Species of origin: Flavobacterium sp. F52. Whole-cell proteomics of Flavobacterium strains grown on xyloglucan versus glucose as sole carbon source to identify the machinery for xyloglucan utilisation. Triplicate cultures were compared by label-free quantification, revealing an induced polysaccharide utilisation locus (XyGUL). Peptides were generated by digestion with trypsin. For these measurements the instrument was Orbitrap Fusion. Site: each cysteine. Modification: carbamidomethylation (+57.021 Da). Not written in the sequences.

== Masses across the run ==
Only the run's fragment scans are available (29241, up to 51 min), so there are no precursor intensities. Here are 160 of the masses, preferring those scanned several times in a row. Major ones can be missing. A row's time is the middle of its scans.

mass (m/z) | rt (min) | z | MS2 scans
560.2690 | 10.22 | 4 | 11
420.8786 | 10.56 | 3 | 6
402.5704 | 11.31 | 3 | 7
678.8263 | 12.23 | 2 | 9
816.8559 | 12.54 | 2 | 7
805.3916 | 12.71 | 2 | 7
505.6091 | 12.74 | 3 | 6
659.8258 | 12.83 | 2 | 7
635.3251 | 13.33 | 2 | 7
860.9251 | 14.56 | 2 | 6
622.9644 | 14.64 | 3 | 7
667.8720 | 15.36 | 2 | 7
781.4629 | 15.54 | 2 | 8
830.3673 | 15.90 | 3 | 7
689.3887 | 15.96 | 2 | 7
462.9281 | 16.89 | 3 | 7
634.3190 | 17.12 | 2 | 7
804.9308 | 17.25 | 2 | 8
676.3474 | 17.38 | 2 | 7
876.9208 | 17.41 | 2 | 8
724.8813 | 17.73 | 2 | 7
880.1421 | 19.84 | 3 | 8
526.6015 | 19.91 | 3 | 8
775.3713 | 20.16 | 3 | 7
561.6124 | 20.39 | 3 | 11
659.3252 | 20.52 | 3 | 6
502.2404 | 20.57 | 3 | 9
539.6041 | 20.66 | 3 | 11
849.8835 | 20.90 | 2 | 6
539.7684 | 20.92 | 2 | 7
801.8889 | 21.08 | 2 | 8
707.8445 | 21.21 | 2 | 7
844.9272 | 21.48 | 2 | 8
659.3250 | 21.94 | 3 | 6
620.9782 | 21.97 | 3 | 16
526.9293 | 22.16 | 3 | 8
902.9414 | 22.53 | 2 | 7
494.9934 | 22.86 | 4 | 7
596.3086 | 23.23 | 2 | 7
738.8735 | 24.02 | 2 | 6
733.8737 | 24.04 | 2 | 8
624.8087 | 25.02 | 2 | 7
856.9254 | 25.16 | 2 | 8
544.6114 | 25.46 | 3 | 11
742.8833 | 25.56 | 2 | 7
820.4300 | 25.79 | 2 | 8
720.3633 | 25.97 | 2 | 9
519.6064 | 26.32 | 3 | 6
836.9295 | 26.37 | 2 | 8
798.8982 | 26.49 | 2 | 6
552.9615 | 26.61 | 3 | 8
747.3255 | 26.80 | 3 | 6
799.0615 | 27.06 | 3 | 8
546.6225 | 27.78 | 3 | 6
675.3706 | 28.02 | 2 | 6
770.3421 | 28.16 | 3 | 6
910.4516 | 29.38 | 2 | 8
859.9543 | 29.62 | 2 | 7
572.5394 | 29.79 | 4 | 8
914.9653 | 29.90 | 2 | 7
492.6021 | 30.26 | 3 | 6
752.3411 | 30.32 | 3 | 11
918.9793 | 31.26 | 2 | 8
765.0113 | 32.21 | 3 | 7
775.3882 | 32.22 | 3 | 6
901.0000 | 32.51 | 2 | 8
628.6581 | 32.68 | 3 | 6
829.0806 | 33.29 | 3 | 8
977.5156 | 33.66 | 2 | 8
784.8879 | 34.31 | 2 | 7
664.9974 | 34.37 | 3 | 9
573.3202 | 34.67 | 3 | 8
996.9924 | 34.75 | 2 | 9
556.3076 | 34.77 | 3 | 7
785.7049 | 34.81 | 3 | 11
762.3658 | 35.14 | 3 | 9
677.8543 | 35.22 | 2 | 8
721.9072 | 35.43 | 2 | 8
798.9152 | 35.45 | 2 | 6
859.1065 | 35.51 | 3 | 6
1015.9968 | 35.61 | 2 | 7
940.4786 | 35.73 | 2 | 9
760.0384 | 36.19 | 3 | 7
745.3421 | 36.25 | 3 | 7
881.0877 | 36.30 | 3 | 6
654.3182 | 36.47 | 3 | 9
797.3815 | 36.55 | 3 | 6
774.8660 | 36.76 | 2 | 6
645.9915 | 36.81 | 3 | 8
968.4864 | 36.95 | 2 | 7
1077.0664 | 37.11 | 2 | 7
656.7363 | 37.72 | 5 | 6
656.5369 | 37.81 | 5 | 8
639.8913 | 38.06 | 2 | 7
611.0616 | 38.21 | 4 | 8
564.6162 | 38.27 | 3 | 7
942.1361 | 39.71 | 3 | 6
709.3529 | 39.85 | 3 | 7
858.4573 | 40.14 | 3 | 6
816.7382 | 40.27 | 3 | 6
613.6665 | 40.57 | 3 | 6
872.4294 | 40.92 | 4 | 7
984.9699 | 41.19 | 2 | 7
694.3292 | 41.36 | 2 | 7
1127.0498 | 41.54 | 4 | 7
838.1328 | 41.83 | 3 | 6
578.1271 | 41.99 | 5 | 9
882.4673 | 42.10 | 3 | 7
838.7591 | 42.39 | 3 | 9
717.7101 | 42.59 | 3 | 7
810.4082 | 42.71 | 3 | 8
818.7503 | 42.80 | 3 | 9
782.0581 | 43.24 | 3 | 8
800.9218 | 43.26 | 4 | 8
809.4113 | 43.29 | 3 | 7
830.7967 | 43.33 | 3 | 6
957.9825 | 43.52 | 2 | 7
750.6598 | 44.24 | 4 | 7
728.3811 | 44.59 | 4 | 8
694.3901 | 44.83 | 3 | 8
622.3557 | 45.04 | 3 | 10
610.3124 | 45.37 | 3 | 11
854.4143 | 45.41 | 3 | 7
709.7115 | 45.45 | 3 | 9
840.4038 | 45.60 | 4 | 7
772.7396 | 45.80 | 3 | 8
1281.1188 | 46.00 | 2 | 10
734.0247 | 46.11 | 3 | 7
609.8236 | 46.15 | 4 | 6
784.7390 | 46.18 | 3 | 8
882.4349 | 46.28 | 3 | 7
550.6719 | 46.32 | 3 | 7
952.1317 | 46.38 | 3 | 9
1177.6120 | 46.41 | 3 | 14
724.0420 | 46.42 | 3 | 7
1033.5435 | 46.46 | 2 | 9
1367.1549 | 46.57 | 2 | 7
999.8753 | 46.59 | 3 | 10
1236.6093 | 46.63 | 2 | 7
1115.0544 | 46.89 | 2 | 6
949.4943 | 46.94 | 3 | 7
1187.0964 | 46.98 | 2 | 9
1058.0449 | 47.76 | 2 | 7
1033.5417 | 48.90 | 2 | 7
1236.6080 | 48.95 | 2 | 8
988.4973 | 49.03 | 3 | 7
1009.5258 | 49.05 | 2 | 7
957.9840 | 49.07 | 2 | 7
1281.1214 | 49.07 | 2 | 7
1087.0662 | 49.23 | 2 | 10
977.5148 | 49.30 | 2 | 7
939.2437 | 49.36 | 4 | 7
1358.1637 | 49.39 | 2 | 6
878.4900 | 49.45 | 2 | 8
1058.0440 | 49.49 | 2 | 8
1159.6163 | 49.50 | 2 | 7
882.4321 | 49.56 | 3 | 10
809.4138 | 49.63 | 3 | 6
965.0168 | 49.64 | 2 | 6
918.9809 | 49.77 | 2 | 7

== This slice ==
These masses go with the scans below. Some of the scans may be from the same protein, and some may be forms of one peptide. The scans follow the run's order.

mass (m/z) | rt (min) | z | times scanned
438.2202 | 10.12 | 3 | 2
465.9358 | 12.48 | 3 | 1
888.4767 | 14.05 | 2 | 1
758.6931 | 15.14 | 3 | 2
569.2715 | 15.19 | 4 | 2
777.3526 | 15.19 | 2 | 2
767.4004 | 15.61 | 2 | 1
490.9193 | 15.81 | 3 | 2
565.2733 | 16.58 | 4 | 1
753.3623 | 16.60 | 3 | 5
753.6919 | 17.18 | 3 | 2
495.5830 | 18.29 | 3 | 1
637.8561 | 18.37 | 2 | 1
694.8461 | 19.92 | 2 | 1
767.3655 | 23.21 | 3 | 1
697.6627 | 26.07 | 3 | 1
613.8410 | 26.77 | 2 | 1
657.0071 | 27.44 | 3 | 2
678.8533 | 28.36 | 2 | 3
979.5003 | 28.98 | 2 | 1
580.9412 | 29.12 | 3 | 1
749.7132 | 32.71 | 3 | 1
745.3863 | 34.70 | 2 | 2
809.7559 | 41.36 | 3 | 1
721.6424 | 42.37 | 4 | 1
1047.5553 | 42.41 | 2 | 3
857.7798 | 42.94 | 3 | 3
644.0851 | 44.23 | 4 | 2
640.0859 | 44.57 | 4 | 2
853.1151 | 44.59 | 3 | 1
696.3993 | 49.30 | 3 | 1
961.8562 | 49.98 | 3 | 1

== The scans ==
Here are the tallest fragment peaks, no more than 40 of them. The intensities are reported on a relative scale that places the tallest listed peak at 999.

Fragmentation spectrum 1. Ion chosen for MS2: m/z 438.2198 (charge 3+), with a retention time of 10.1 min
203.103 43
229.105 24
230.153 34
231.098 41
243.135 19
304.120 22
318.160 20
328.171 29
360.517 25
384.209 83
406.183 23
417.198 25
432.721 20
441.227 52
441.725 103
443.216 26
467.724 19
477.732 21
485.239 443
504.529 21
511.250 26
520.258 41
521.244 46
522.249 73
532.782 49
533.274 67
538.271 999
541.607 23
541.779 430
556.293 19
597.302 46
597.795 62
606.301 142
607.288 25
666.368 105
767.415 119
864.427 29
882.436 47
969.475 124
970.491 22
Likeliest peptide: TEISDTKPHER, 0.99
Marked peaks: a2 203.103; b2 231.098; int. EI 243.135; y6++ 384.209; int. ISDT 417.198; y7-H2O++ 432.721; y3 441.227; y7++ 441.725; y8++ 485.239; y4-H2O 520.258; y4-NH3 521.244; y9-H2O++ 532.782; y9-NH3++ 533.274; y4 538.271; y9++ 541.779; y10-H2O++ 597.302; y10-NH3++ 597.795; y10++ 606.301; y5 666.368; y6 767.415; y7-H2O 864.427; y7 882.436; y8 969.475

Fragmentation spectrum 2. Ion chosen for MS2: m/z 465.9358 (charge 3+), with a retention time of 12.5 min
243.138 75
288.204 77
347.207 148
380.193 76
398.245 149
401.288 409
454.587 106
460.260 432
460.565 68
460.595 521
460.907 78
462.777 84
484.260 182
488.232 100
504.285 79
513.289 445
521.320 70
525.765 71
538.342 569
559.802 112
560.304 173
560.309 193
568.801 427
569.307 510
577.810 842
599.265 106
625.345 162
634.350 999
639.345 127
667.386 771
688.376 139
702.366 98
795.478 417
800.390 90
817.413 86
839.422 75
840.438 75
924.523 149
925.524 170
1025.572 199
Likeliest peptide: KLETEKEHLIR, 0.99
Marked peaks: y2 288.204; int. EHL 380.193; y6++ 398.245; y3 401.288; prec-NH3+++ 460.260; prec-NH3+++ 13C 460.595; int. ETEK 488.232; y8-H2O++ 504.285; y8++ 513.289; y4-NH3 521.320; y4 538.342; y9-H2O++ 568.801; y9-H2O++ 13C 569.307; y9++ 577.810; y10-H2O++ 625.345; y10++ 634.350; y5 667.386; y6 795.478; b7-H2O 840.438; y7 924.523; y7 13C 925.524; y8 1025.572

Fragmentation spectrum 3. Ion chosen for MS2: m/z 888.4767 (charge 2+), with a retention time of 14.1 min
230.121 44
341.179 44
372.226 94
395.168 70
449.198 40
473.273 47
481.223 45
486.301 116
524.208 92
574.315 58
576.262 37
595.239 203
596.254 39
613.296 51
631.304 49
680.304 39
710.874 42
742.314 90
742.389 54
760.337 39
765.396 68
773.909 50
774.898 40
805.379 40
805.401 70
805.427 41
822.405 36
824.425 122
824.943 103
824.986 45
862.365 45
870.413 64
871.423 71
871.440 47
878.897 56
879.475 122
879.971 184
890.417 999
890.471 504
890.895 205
Likeliest peptide: KTQKPYVEVETTPQK, 0.90
Marked peaks: b3-NH3 341.179; y3 372.226; y4 473.273; b4 486.301; y5 574.315; b13-H2O++ 742.389; y13-NH3++ 765.396; y13++ 773.909; y14++ 824.425; prec-H2O++ 879.475; prec-NH3++ 879.971

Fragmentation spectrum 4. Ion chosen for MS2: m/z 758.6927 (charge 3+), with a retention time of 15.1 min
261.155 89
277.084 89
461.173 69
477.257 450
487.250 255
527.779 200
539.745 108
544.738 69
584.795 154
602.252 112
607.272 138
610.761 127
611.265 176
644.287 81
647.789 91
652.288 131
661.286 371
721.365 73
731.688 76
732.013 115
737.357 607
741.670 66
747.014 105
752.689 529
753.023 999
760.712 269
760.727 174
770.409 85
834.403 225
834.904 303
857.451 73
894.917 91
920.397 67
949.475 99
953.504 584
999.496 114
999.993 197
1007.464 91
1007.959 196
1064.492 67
Likeliest peptide: M[Oxidation]ETTKPESWNTPSGPKPENK, 0.99
Marked peaks: y2 261.155; b2 277.084; b4-H2O 461.173; y9++ 477.257; y4 487.250; y10++ 527.779; b9-H2O++ 544.738; y11++ 584.795; b10-NH3++ 602.252; b5 607.272; b10++ 610.761; b10++ 13C 611.265; b11-H2O++ 652.288; b11++ 661.286; y13++ 721.365; prec-CH4SO+++ 737.357; prec-H2O+++ 752.689; prec-NH3+++ 753.023; y15++ 834.403; y15++ 13C 834.904; b8 920.397; y9 953.504; y18++ 999.496; y18++ 13C 999.993; b18++ 1007.464; b18++ 13C 1007.959; b19++ 1064.492

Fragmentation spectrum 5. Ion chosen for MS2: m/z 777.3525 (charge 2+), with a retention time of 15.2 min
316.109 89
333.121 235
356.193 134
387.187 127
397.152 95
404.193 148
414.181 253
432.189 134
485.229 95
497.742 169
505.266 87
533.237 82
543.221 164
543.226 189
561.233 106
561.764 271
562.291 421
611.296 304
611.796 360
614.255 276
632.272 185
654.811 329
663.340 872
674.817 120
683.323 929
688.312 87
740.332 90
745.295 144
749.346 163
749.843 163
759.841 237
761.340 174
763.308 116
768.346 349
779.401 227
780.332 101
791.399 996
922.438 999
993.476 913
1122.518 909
Likeliest peptide: GMGSVEAMQTGSKDR, 0.99
Marked peaks: b4 333.121; int. SVEA 387.187; a5 404.193; b5-H2O 414.181; b5 432.189; y4 505.266; a6 533.237; b6-H2O 543.221; b6 561.233; y10++ 561.764; y5 562.291; y11++ 611.296; y11++ 13C 611.796; b7-H2O 614.255; b7 632.272; y12++ 654.811; y6 663.340; y13++ 683.323; y14-NH3++ 740.332; b8-H2O 745.295; b8 763.308; prec-H2O++ 768.346; y7 791.399; y8 922.438; y9 993.476; y10 1122.518

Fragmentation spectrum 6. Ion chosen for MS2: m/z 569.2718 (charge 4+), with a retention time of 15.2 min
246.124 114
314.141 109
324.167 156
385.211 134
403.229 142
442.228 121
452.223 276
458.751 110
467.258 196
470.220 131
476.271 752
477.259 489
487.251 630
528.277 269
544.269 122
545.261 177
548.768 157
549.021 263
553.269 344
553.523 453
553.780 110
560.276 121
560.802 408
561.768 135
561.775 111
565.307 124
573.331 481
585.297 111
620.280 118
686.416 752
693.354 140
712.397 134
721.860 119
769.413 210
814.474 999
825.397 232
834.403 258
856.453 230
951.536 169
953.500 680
The same neutral mass as scan 4, at another charge and at about the same time. The peaks in common include that scan's y4, y9, y9++ and y15++.
Likeliest peptide: M[Oxidation]ETTKPESWNTPSGPKPENK, 0.90
Marked peaks: y7++ 385.211; int. KPES 442.228; y12+++ 452.223; int. PSGPK 467.258; y4-NH3 470.220; y9++ 477.259; y4 487.251; prec-CH4SO++++ 553.269; prec-CH4SO++++ 13C 553.523; y6 712.397; y7 769.413; y15-H2O++ 825.397; y15++ 834.403; y8 856.453; y9 953.500

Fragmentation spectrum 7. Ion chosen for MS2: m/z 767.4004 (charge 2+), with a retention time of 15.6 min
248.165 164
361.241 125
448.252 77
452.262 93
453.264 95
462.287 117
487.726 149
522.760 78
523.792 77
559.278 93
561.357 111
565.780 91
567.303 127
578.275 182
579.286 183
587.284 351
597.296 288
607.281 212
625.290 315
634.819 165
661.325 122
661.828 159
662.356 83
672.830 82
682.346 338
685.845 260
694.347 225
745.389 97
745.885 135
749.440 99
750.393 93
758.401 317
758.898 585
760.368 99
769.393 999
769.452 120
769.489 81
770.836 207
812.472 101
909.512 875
Likeliest peptide: GITESHPHNVTITK, 0.99
Marked peaks: y3 361.241; y4 462.287; y9++ 523.792; y5 561.357; y10++ 567.303; b11-H2O++ 578.275; b11++ 587.284; a6 597.296; b6-H2O 607.281; b6 625.290; b12-H2O++ 634.819; int. PHNVTI 662.356; y12++ 682.346; b13-NH3++ 685.845; b13++ 694.347; prec-H2O++ 758.401; prec-NH3++ 758.898; y8 909.512

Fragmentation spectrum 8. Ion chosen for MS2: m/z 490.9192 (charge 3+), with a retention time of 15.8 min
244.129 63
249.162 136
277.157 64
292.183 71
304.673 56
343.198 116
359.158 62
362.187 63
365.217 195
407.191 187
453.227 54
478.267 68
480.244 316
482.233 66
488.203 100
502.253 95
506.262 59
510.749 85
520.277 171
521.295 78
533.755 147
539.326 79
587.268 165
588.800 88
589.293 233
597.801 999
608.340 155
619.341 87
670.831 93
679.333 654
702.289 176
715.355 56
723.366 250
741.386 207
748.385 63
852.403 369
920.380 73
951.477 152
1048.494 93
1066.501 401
Likeliest peptide: LYKDVEDKDFAK, 0.99
Marked peaks: int. KD 244.129; a2 249.162; b2 277.157; y5++ 304.673; int. KDV 343.198; int. DKD 359.158; y6++ 362.187; y3 365.217; int. YKD 407.191; y11+++ 453.227; y4 480.244; int. YKDV 506.262; b4 520.277; y9++ 533.755; y10-H2O++ 588.800; y10-NH3++ 589.293; y10++ 597.801; y5 608.340; b5 619.341; y11++ 679.333; y6 723.366; b6 748.385; y7 852.403; y8 951.477; y9-H2O 1048.494; y9 1066.501

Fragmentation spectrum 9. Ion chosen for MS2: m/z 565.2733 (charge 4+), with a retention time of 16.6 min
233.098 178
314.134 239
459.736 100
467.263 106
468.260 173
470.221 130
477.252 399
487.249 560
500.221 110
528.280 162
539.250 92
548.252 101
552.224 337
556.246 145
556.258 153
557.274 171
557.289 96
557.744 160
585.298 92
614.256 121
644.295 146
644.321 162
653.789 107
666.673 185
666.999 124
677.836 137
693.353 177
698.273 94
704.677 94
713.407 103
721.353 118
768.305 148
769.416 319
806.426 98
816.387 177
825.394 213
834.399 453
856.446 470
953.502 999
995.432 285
Compared with scan 4, the neutral mass is about 15.99 Da lighter. Recurring here: that scan's y4, y9, y9++, y13++ and y15++.
Likeliest peptide: METTKPESWNTPSGPKPENK, 0.90
Marked peaks: int. PES 314.134; y4-NH3 470.221; y9++ 477.252; y4 487.249; int. PESWN 614.256; y12++ 677.836; y13++ 721.353; y7 769.416; y15-H2O++ 825.394; y15++ 834.399; y8 856.446; y9 953.502

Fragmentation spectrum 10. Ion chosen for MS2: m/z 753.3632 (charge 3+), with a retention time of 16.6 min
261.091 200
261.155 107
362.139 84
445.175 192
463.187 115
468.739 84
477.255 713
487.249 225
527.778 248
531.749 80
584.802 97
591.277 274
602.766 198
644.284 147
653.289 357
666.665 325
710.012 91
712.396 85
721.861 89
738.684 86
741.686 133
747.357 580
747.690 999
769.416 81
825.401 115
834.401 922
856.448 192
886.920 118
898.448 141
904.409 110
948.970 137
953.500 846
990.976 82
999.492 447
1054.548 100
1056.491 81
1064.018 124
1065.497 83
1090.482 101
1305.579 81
The same neutral mass as scan 9, in a different charge state and at about the same time. The peaks in common include scan 9's y4, y7, y8, y9, y9++ and y15++.
Likeliest peptide: METTKPESWNTPSGPKPENK, 0.99
Marked peaks: b2 261.091; y2 261.155; b3 362.139; b4-H2O 445.175; b4 463.187; y9-NH3++ 468.739; y9++ 477.255; y4 487.249; y10++ 527.778; y11++ 584.802; b5 591.277; b10++ 602.766; b11-H2O++ 644.284; b11++ 653.289; y18+++ 666.665; y6 712.396; prec-H2O+++ 747.357; prec-NH3+++ 747.690; y7 769.416; y15-H2O++ 825.401; y15++ 834.401; y8 856.448; y16++ 898.448; b8 904.409; y17++ 948.970; y9 953.500; y18-NH3++ 990.976; y18++ 999.492; y10 1054.548; b19++ 1056.491; y19++ 1064.018; b9 1090.482; b11 1305.579

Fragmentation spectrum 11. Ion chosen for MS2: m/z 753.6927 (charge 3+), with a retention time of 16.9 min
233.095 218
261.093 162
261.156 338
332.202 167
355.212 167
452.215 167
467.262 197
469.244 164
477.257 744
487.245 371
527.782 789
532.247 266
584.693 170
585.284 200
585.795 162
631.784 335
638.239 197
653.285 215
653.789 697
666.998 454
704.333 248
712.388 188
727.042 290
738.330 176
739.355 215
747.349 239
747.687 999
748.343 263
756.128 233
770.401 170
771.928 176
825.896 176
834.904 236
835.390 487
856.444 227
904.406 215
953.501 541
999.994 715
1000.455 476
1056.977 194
Compared with scan 10, this peptide measures about 0.99 Da heavier. Shared peaks include that scan's b8, y2, y4, y6, y8, y9, y9++ and y10++. Shifted by that mass, divided by the ion's charge: that scan's b11++ to 653.789, b19++ to 1056.977, y11++ to 585.284, y15++ to 834.904, y18++ to 999.994.
Likeliest peptide: METTKPESWN[Deamidated]TPSGPKPENK, 0.95
Marked peaks: a2 233.095; b2 261.093; y2 261.156; int. PSGPK 467.262; y4-H2O 469.244; y9++ 477.257; y4 487.245; y10++ 527.782; y11++ 585.284; b11++ 653.789; y18+++ 666.998; y6 712.388; prec-H2O+++ 747.687; y15-H2O++ 825.896; y15++ 834.904; y8 856.444; b8 904.406; y9 953.501; y18++ 999.994; b19++ 1056.977

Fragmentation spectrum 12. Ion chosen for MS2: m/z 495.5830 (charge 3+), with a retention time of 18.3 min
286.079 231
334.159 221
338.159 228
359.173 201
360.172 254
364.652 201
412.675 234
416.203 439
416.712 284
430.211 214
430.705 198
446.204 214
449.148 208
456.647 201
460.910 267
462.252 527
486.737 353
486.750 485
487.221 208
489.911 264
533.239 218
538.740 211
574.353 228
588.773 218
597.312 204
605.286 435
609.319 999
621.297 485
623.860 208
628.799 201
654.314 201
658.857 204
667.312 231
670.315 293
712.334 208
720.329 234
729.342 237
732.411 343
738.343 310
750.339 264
Likeliest peptide: KNKDDQFFSVEK, 0.90
Marked peaks: y4 462.252; prec-NH3+++ 489.911; y5 609.319; y11-NH3++ 670.315; b6-NH3 712.334; b6 729.342

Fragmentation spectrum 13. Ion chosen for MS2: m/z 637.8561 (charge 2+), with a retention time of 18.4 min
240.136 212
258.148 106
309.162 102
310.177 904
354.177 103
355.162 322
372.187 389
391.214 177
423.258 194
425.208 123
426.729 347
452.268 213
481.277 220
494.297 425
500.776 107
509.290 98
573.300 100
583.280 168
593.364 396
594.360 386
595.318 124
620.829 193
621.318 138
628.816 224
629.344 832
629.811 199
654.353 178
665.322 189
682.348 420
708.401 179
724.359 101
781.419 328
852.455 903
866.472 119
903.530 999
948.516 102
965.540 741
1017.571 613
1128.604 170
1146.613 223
Likeliest peptide: KENPNVVALYK, 0.95
Marked peaks: b2-H2O 240.136; y2 310.177; b3-H2O 354.177; b3-NH3 355.162; b3 372.187; b7++ 391.214; y3 423.258; b8++ 426.729; y8++ 452.268; int. PNVVA 481.277; y4 494.297; y9-NH3++ 500.776; y9++ 509.290; b5 583.280; y5 593.364; int. PNVVAL 594.360; prec-NH3++ 629.344; a6 654.353; b6-NH3 665.322; b6 682.348; b7 781.419; b8 852.455; y8 903.530; b9-NH3 948.516; b9 965.540; y9 1017.571; b10 1128.604; y10 1146.613

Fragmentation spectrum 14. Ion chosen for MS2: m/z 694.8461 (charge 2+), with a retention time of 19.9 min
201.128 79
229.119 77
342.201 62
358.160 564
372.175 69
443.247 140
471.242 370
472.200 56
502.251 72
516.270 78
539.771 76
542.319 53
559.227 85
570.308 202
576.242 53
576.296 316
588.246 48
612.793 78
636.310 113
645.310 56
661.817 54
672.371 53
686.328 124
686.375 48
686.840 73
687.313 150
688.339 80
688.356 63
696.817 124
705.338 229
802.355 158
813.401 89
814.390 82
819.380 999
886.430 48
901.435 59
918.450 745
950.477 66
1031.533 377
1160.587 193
Likeliest peptide: VEELVNETDVNK, 0.99
Marked peaks: b2 229.119; int. ELV 342.201; b3 358.160; int. EEL 372.175; a4 443.247; b4 471.242; y9++ 516.270; a5 542.319; b5 570.308; y5 576.296; y11-H2O++ 636.310; y11++ 645.310; prec-NH3++ 686.328; y6 705.338; y7-NH3 802.355; b7 813.401; y7 819.380; y8 918.450; y9 1031.533; y10 1160.587

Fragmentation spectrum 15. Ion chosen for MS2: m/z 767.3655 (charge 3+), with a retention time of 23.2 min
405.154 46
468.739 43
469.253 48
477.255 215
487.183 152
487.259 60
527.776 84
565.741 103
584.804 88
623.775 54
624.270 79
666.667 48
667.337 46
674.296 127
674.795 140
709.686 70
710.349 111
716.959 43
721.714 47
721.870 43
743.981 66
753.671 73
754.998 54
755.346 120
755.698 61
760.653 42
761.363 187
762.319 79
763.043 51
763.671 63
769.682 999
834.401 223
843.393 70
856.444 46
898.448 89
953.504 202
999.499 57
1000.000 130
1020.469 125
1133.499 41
Compared with scan 10, this peptide measures about 42.01 Da heavier. Shared peaks include scan 10's y9, y9++, y10++, y11++, y15++, y16++, y18++ and y18+++. Moved by the same mass, divided by the ion's charge: scan 10's b10++ to 623.775, b11++ to 674.296.
Likeliest peptide: [Acetyl]-METTKPESWNTPSGPKPENK, 0.99
Marked peaks: y9-NH3++ 468.739; y9++ 477.255; b4-H2O 487.183; y10++ 527.776; y11++ 584.804; b10++ 623.775; y18+++ 666.667; b11++ 674.296; b11++ 13C 674.795; prec-H2O+++ 761.363; y15++ 834.401; y8 856.444; y16++ 898.448; y9 953.504; y18++ 999.499; y18++ 13C 1000.000; b18++ 1020.469

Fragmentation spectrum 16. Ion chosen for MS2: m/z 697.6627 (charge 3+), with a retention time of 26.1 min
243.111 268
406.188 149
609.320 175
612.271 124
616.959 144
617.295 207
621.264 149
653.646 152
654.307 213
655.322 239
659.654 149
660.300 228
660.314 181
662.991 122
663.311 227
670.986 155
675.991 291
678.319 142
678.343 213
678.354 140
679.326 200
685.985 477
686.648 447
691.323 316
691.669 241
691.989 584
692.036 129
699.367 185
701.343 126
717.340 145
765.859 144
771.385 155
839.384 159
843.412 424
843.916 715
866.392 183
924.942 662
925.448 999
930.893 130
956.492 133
Likeliest peptide: NQYSGWHAQQLFDQGRR, 0.80
Marked peaks: b2 243.111; y16+++ 659.654; y11++ 678.354; prec-H2O+++ 691.669; prec-NH3+++ 691.989; y12++ 771.385; y14++ 843.412; y14++ 13C 843.916; y15++ 924.942; y15++ 13C 925.448

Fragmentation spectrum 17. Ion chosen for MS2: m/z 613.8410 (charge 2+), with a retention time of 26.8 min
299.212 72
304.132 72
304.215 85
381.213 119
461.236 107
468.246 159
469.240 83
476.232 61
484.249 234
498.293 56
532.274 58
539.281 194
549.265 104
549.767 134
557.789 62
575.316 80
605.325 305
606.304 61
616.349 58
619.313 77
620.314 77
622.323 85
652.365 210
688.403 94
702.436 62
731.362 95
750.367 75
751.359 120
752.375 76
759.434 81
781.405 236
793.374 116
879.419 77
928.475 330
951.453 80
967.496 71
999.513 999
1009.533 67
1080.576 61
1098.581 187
Likeliest peptide: KVAFELASYAK, 0.99
Marked peaks: y3 381.213; int. AFEL 461.236; y4 468.246; b10-NH3++ 532.274; y5 539.281; b5 575.316; prec-NH3++ 605.325; y6 652.365; b6 688.403; b7 759.434; y7 781.405; y8 928.475; y9 999.513; b9 1009.533; b10 1080.576; y10 1098.581

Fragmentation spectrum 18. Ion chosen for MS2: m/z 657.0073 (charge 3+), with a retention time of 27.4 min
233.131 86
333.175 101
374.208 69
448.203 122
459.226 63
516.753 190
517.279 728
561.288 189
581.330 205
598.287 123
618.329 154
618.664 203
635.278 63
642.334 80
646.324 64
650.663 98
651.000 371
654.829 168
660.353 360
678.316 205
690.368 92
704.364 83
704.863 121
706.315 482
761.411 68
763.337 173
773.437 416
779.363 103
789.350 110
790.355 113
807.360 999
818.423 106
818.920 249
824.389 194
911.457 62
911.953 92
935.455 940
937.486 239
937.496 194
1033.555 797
Likeliest peptide: no confident match
Seems to contain ions of: DREFSATKPYIVIDGEK (3+), giving y3 333.175; y4 448.203; y5 561.288; b5 635.278; y6 660.353; b6 706.315; y7 773.437; b7 807.360; b8 935.455; y9 1033.555

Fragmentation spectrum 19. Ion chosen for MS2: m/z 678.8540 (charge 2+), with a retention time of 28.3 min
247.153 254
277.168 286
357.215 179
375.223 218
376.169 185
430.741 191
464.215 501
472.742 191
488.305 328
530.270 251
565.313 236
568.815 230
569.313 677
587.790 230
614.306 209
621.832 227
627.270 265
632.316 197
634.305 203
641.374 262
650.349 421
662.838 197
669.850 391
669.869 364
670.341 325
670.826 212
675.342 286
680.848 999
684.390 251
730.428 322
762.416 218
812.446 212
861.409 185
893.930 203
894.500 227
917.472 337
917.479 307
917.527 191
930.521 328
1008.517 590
Likeliest peptide: GYKDYELIIDK, 0.99
Marked peaks: y3-H2O 357.215; y3 375.223; b4 464.215; y4 488.305; y9++ 568.815; b5 627.270; y10++ 650.349; prec-H2O++ 669.850; prec-NH3++ 670.341; y6 730.428; y8 1008.517

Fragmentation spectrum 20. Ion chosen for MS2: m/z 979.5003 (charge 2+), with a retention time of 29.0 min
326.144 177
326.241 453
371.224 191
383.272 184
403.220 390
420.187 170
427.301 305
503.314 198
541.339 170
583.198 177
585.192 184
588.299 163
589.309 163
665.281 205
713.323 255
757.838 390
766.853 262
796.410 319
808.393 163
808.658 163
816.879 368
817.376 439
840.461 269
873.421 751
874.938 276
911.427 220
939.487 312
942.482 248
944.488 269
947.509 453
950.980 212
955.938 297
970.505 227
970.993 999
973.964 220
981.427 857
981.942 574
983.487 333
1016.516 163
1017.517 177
Likeliest peptide: IVITGTNNEPLM[Oxidation]AGQDIR, 0.60
Marked peaks: b3 326.241; int. VITG 371.224; y14-NH3++ 757.838; b8-NH3 796.410; y15++ 816.879; y15++ 13C 817.376; y16++ 873.421; b9 942.482; y9 1016.516; y9 13C 1017.517

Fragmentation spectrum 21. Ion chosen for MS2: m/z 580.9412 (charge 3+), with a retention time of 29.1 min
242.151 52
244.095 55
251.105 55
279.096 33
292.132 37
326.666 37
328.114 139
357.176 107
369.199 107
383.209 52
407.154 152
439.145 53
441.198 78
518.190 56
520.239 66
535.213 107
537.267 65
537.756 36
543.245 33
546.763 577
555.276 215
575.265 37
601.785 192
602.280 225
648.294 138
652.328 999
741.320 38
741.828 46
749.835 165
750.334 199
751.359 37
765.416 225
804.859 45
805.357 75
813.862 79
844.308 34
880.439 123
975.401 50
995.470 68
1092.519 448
Likeliest peptide: no peptide assigned
Seems to contain ions of: IQDYQPDDLPWHGR (3+), giving b2 242.151; b3 357.176; y3 369.199; b4 520.239; y4 555.276; y5 652.328; y6 765.416; y7 880.439; b8 975.401; y8 995.470; y9 1092.519

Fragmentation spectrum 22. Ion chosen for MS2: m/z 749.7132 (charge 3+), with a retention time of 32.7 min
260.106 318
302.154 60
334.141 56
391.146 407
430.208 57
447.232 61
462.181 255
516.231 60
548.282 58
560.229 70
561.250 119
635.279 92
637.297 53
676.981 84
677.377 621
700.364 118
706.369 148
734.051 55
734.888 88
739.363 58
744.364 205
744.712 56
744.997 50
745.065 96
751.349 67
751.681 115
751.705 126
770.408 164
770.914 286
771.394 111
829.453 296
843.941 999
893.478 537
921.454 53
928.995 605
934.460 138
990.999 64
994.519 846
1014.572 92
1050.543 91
Likeliest peptide: MQMAVFADPEIGKPAITHYK, 0.99
Marked peaks: b2 260.106; int. MAV 302.154; int. FAD 334.141; b3 391.146; y3-NH3 430.208; y3 447.232; b4 462.181; y4 548.282; b5 561.250; y12++ 677.377; y13++ 734.888; y14++ 770.408; y14++ 13C 770.914; y7 829.453; y15++ 843.941; y16++ 893.478; y17++ 928.995; y18++ 994.519; y9 1014.572

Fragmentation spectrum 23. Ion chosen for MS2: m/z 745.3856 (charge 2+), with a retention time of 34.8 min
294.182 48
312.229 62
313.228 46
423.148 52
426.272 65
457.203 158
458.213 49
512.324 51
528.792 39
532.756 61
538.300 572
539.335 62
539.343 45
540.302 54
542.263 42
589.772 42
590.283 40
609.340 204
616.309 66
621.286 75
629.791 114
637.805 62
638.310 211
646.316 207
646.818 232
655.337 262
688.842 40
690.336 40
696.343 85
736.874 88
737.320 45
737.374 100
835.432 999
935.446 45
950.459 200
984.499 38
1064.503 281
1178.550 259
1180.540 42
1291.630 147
Likeliest peptide: VVINNDPEAPFFK, 0.99
Marked peaks: y2 294.182; b3 312.229; b4 426.272; int. INND 457.203; y9++ 532.756; y4 538.300; int. PEAPF 542.263; y10++ 589.772; y5 609.340; y11-NH3++ 637.805; b6-NH3 638.310; y11++ 646.316; y11++ 13C 646.818; b6 655.337; prec-NH3++ 736.874; prec-NH3++ 13C 737.374; y7 835.432; b9-NH3 935.446; y8 950.459; y9 1064.503; y10 1178.550; y11 1291.630

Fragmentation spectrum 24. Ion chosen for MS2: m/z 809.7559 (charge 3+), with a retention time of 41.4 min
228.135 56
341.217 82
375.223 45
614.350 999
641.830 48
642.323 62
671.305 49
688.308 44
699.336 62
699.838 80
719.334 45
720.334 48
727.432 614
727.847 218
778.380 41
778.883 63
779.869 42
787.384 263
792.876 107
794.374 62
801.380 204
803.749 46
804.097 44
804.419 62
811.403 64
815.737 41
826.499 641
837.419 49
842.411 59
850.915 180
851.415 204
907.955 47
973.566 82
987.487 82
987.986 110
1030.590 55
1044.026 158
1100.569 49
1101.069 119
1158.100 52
Likeliest peptide: INIIGEHIDYNDGFVLPAAIDK, 0.90
Marked peaks: b2 228.135; b3 341.217; y3 375.223; y6 614.350; b11++ 641.830; b12++ 699.336; b12++ 13C 699.838; b13-NH3++ 719.334; y7 727.432; b13++ 727.847; b14-NH3++ 792.876; b14++ 801.380; prec-H2O+++ 803.749; y8 826.499; b15-NH3++ 842.411; b15++ 850.915; b15++ 13C 851.415; y9 973.566; y18++ 987.487; y18++ 13C 987.986; y10 1030.590; y19++ 1044.026; y20++ 1100.569; y20++ 13C 1101.069

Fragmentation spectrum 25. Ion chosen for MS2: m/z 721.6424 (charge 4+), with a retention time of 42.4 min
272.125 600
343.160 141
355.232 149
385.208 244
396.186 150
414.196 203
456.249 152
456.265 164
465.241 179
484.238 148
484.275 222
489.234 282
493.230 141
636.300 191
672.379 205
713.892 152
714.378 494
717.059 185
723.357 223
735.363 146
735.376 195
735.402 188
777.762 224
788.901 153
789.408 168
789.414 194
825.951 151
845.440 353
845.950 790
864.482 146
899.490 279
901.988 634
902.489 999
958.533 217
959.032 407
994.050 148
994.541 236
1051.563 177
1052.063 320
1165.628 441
Likeliest peptide: AEALVAAGVDAIIIDTAHGHTEGVVNVLK, 0.90
Marked peaks: b3 272.125; int. AGVD 343.160; int. ALVA 355.232; b4 385.208; b5 484.275; y15++ 788.901; y15++ 13C 789.408; y16++ 845.440; y17++ 901.988; y17++ 13C 902.489; y18++ 958.533; y18++ 13C 959.032; y19++ 994.050; y20++ 1051.563; y20++ 13C 1052.063

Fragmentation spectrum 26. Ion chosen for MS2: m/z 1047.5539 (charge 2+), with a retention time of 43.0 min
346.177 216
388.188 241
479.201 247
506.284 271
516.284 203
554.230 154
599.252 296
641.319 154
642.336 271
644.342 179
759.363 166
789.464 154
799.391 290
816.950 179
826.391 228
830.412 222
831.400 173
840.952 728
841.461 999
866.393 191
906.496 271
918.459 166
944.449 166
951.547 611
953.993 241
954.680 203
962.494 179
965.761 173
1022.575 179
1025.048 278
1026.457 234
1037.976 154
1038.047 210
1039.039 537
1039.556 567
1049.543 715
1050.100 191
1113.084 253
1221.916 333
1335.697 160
Likeliest peptide: VANEPTFAELAPLVHNMIK, 0.90
Marked peaks: int. PTF 346.177; y5 642.336; b7 759.363; b8 830.412; y15++ 840.952; y15++ 13C 841.461; y8 951.547; y17-NH3++ 953.993; y17++ 962.494; y9 1022.575; prec-NH3++ 1039.039; b13-H2O 1335.697

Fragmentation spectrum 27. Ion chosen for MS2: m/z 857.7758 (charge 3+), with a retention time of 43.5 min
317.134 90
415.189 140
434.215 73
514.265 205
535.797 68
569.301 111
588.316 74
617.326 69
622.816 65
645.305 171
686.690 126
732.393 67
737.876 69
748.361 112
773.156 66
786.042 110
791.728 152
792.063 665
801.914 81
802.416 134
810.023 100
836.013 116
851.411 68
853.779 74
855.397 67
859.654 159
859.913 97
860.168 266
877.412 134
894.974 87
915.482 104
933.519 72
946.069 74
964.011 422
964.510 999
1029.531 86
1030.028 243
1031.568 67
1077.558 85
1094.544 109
Likeliest peptide: VVWEMPNLGTFNLHASLLPNYR, 0.90
Marked peaks: y3-H2O 434.215; b4 514.265; y9++ 535.797; b5 645.305; y20+++ 791.728; y14++ 801.914; y14++ 13C 802.416; y16++ 915.482; y8 933.519; y17++ 964.011; y18++ 1029.531

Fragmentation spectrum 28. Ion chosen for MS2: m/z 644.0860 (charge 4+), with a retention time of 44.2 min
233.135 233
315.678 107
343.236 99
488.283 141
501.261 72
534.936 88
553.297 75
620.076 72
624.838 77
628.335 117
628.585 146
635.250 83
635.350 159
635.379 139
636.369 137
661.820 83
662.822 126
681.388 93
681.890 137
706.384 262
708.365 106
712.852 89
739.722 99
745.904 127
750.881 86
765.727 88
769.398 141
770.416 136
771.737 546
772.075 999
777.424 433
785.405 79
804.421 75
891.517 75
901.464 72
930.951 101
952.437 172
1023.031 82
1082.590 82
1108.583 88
Likeliest peptide: M[Oxidation]IPTASHTLEDIKETLAAFEAIR, 0.90
Marked peaks: a2 233.135; y4 488.283; b6-CH4SO 553.297; y5 635.350; y12++ 681.388; y12++ 13C 681.890; y6 706.384; y21+++ 771.737; y21+++ 13C 772.075; y7 777.424; y20++ 1108.583

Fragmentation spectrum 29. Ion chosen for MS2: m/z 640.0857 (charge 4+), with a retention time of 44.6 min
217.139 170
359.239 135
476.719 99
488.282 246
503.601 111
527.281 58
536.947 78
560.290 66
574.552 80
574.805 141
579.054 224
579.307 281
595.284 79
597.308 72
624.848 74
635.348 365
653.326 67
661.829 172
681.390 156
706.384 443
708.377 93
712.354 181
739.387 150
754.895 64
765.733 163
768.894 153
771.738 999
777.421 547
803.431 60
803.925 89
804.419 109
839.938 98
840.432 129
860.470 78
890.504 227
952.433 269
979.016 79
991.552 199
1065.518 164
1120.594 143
Relative to scan 28, the neutral mass is about 16.00 Da lighter. The peaks in common include scan 28's y4, y5, y6, y7, y12++ and y21+++.
Likeliest peptide: MIPTASHTLEDIKETLAAFEAIR, 0.99
Marked peaks: y3 359.239; y4 488.282; y21++++ 579.054; y21++++ 13C 579.307; int. PTASHT 595.284; y11++ 624.848; y5 635.348; y12++ 681.390; y6 706.384; y20+++ 739.387; y21+++ 771.738; y7 777.421; y14++ 803.431; y8 890.504; y17++ 979.016; y9 991.552; y10 1120.594

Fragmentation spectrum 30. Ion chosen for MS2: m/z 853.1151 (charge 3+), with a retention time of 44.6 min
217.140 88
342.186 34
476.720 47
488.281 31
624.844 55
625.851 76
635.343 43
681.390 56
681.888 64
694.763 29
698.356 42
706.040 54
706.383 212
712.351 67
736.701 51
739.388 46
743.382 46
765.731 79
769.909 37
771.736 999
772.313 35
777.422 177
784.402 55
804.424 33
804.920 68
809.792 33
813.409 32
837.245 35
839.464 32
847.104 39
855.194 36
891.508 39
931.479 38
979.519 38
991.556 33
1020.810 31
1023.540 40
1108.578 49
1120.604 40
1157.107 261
The same neutral mass as scan 29, at another charge and at about the same time. The peaks in common include that scan's y6, y7, y9, y10, y11++, y12++, y20+++ and y21+++.
Likeliest peptide: MIPTASHTLEDIKETLAAFEAIR, 0.90
Marked peaks: a2 217.140; b3 342.186; y4 488.281; y11++ 624.844; y5 635.343; y12++ 681.390; y12++ 13C 681.888; y6 706.383; y20+++ 739.388; y21+++ 771.736; y7 777.422; prec-H2O+++ 847.104; y9 991.556; y20++ 1108.578; y10 1120.604; y21++ 1157.107

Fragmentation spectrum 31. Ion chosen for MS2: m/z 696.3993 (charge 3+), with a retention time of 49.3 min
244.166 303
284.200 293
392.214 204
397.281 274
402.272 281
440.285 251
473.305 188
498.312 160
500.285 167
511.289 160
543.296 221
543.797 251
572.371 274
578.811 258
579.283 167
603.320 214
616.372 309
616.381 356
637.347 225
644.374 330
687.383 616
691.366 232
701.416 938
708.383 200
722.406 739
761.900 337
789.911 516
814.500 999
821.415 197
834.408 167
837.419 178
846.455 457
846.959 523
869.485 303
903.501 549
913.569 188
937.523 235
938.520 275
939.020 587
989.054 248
Likeliest peptide: IVAGVGFPQFSAVLEVAAAIK, 0.99
Marked peaks: y4 402.272; b5 440.285; y5 473.305; y6 572.371; a7 616.381; b7 644.374; y7 701.416; y14++ 722.406; y8 814.500; b9 869.485; y9 913.569

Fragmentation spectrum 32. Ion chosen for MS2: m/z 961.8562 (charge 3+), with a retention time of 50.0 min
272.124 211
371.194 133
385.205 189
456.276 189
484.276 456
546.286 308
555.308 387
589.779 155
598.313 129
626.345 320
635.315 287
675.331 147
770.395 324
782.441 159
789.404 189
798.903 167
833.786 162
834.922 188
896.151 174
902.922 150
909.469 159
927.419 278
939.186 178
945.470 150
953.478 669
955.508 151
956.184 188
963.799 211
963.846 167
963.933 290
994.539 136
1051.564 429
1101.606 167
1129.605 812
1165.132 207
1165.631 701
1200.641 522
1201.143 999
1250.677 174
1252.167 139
The same neutral mass as scan 25, in a different charge state, but 8 min later. Shared peaks include scan 25's b3, b4, b5 and y20++.
Likeliest peptide: AEALVAAGVDAIIIDTAHGHTEGVVNVLK, 0.60
Marked peaks: b3 272.124; b4 385.205; y4-NH3 456.276; b5 484.276; b6 555.308; b7 626.345; b9 782.441; prec-NH3+++ 956.184; y20++ 1051.564; y22++ 1129.605; y23++ 1165.132; y24++ 1200.641; y24++ 13C 1201.143

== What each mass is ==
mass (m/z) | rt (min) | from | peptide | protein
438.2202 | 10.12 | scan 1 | TEISDTKPHER | -
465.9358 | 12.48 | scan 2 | KLETEKEHLIR | histidine kinase (A0A444W4T6)
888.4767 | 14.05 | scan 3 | KTQKPYVEVETTPQK | -
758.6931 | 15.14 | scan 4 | M[Oxidation]ETTKPESWNTPSGPKPENK | -
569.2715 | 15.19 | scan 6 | M[Oxidation]ETTKPESWNTPSGPKPENK | -
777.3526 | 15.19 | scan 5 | GMGSVEAMQTGSKDR | guaB
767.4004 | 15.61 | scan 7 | GITESHPHNVTITK | guaB
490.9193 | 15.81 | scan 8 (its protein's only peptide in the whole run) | LYKDVEDKDFAK | NusB antitermination factor (A0ABY0LKR3) (rests on one peptide)
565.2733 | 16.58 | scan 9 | METTKPESWNTPSGPKPENK | -
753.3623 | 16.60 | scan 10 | METTKPESWNTPSGPKPENK | -
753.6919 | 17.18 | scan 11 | METTKPESWN[Deamidated]TPSGPKPENK | -
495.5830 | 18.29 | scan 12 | KNKDDQFFSVEK | -
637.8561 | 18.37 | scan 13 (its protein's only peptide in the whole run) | KENPNVVALYK | TlpA family protein disulfide reductase (A0AA94F1A0) (rests on one peptide)
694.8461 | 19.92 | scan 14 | VEELVNETDVNK | -
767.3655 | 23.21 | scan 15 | [Acetyl]-METTKPESWNTPSGPKPENK | -
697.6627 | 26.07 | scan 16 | NQYSGWHAQQLFDQGRR (uncertain) | -
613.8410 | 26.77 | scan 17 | KVAFELASYAK | Electron transfer flavoprotein alpha subunit apoprotein (A0ABY0L8D6)
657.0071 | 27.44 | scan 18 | no label | -
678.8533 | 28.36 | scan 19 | GYKDYELIIDK | -
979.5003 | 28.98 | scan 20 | IVITGTNNEPLM[Oxidation]AGQDIR (uncertain) | -
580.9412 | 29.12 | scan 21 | no label | -
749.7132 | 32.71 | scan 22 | MQMAVFADPEIGKPAITHYK | -
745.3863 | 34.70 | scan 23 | VVINNDPEAPFFK | Electron transfer flavoprotein alpha subunit apoprotein (A0ABY0L8D6)
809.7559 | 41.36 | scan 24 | INIIGEHIDYNDGFVLPAAIDK | -
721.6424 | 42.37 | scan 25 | AEALVAAGVDAIIIDTAHGHTEGVVNVLK | guaB
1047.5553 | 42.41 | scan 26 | VANEPTFAELAPLVHNMIK | -
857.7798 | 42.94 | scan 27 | VVWEMPNLGTFNLHASLLPNYR | -
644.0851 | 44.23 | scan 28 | M[Oxidation]IPTASHTLEDIKETLAAFEAIR | -
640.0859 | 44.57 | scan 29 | MIPTASHTLEDIKETLAAFEAIR | -
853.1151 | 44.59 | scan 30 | MIPTASHTLEDIKETLAAFEAIR | -
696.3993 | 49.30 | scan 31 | IVAGVGFPQFSAVLEVAAAIK | guaB
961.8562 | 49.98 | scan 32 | AEALVAAGVDAIIIDTAHGHTEGVVNVLK (uncertain) | guaB, if the peptide is right

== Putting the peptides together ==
- Scans 5, 7, 25 and 31: 4 peptides of Inosine-5'-monophosphate dehydrogenase (guaB, A0A444VY22, Flavobacterium anhuiense). These scans cover residues 237-265, 312-332, 390-404 and 470-483 of its 490 residues. Scan 32 may belong here too.
- Scans 17 and 23: 2 peptides of Electron transfer flavoprotein alpha subunit apoprotein (SAMN02927916_0458, A0ABY0L8D6, Flavobacterium anhuiense). These scans cover residues 16-26 and 281-293 of its 322 residues.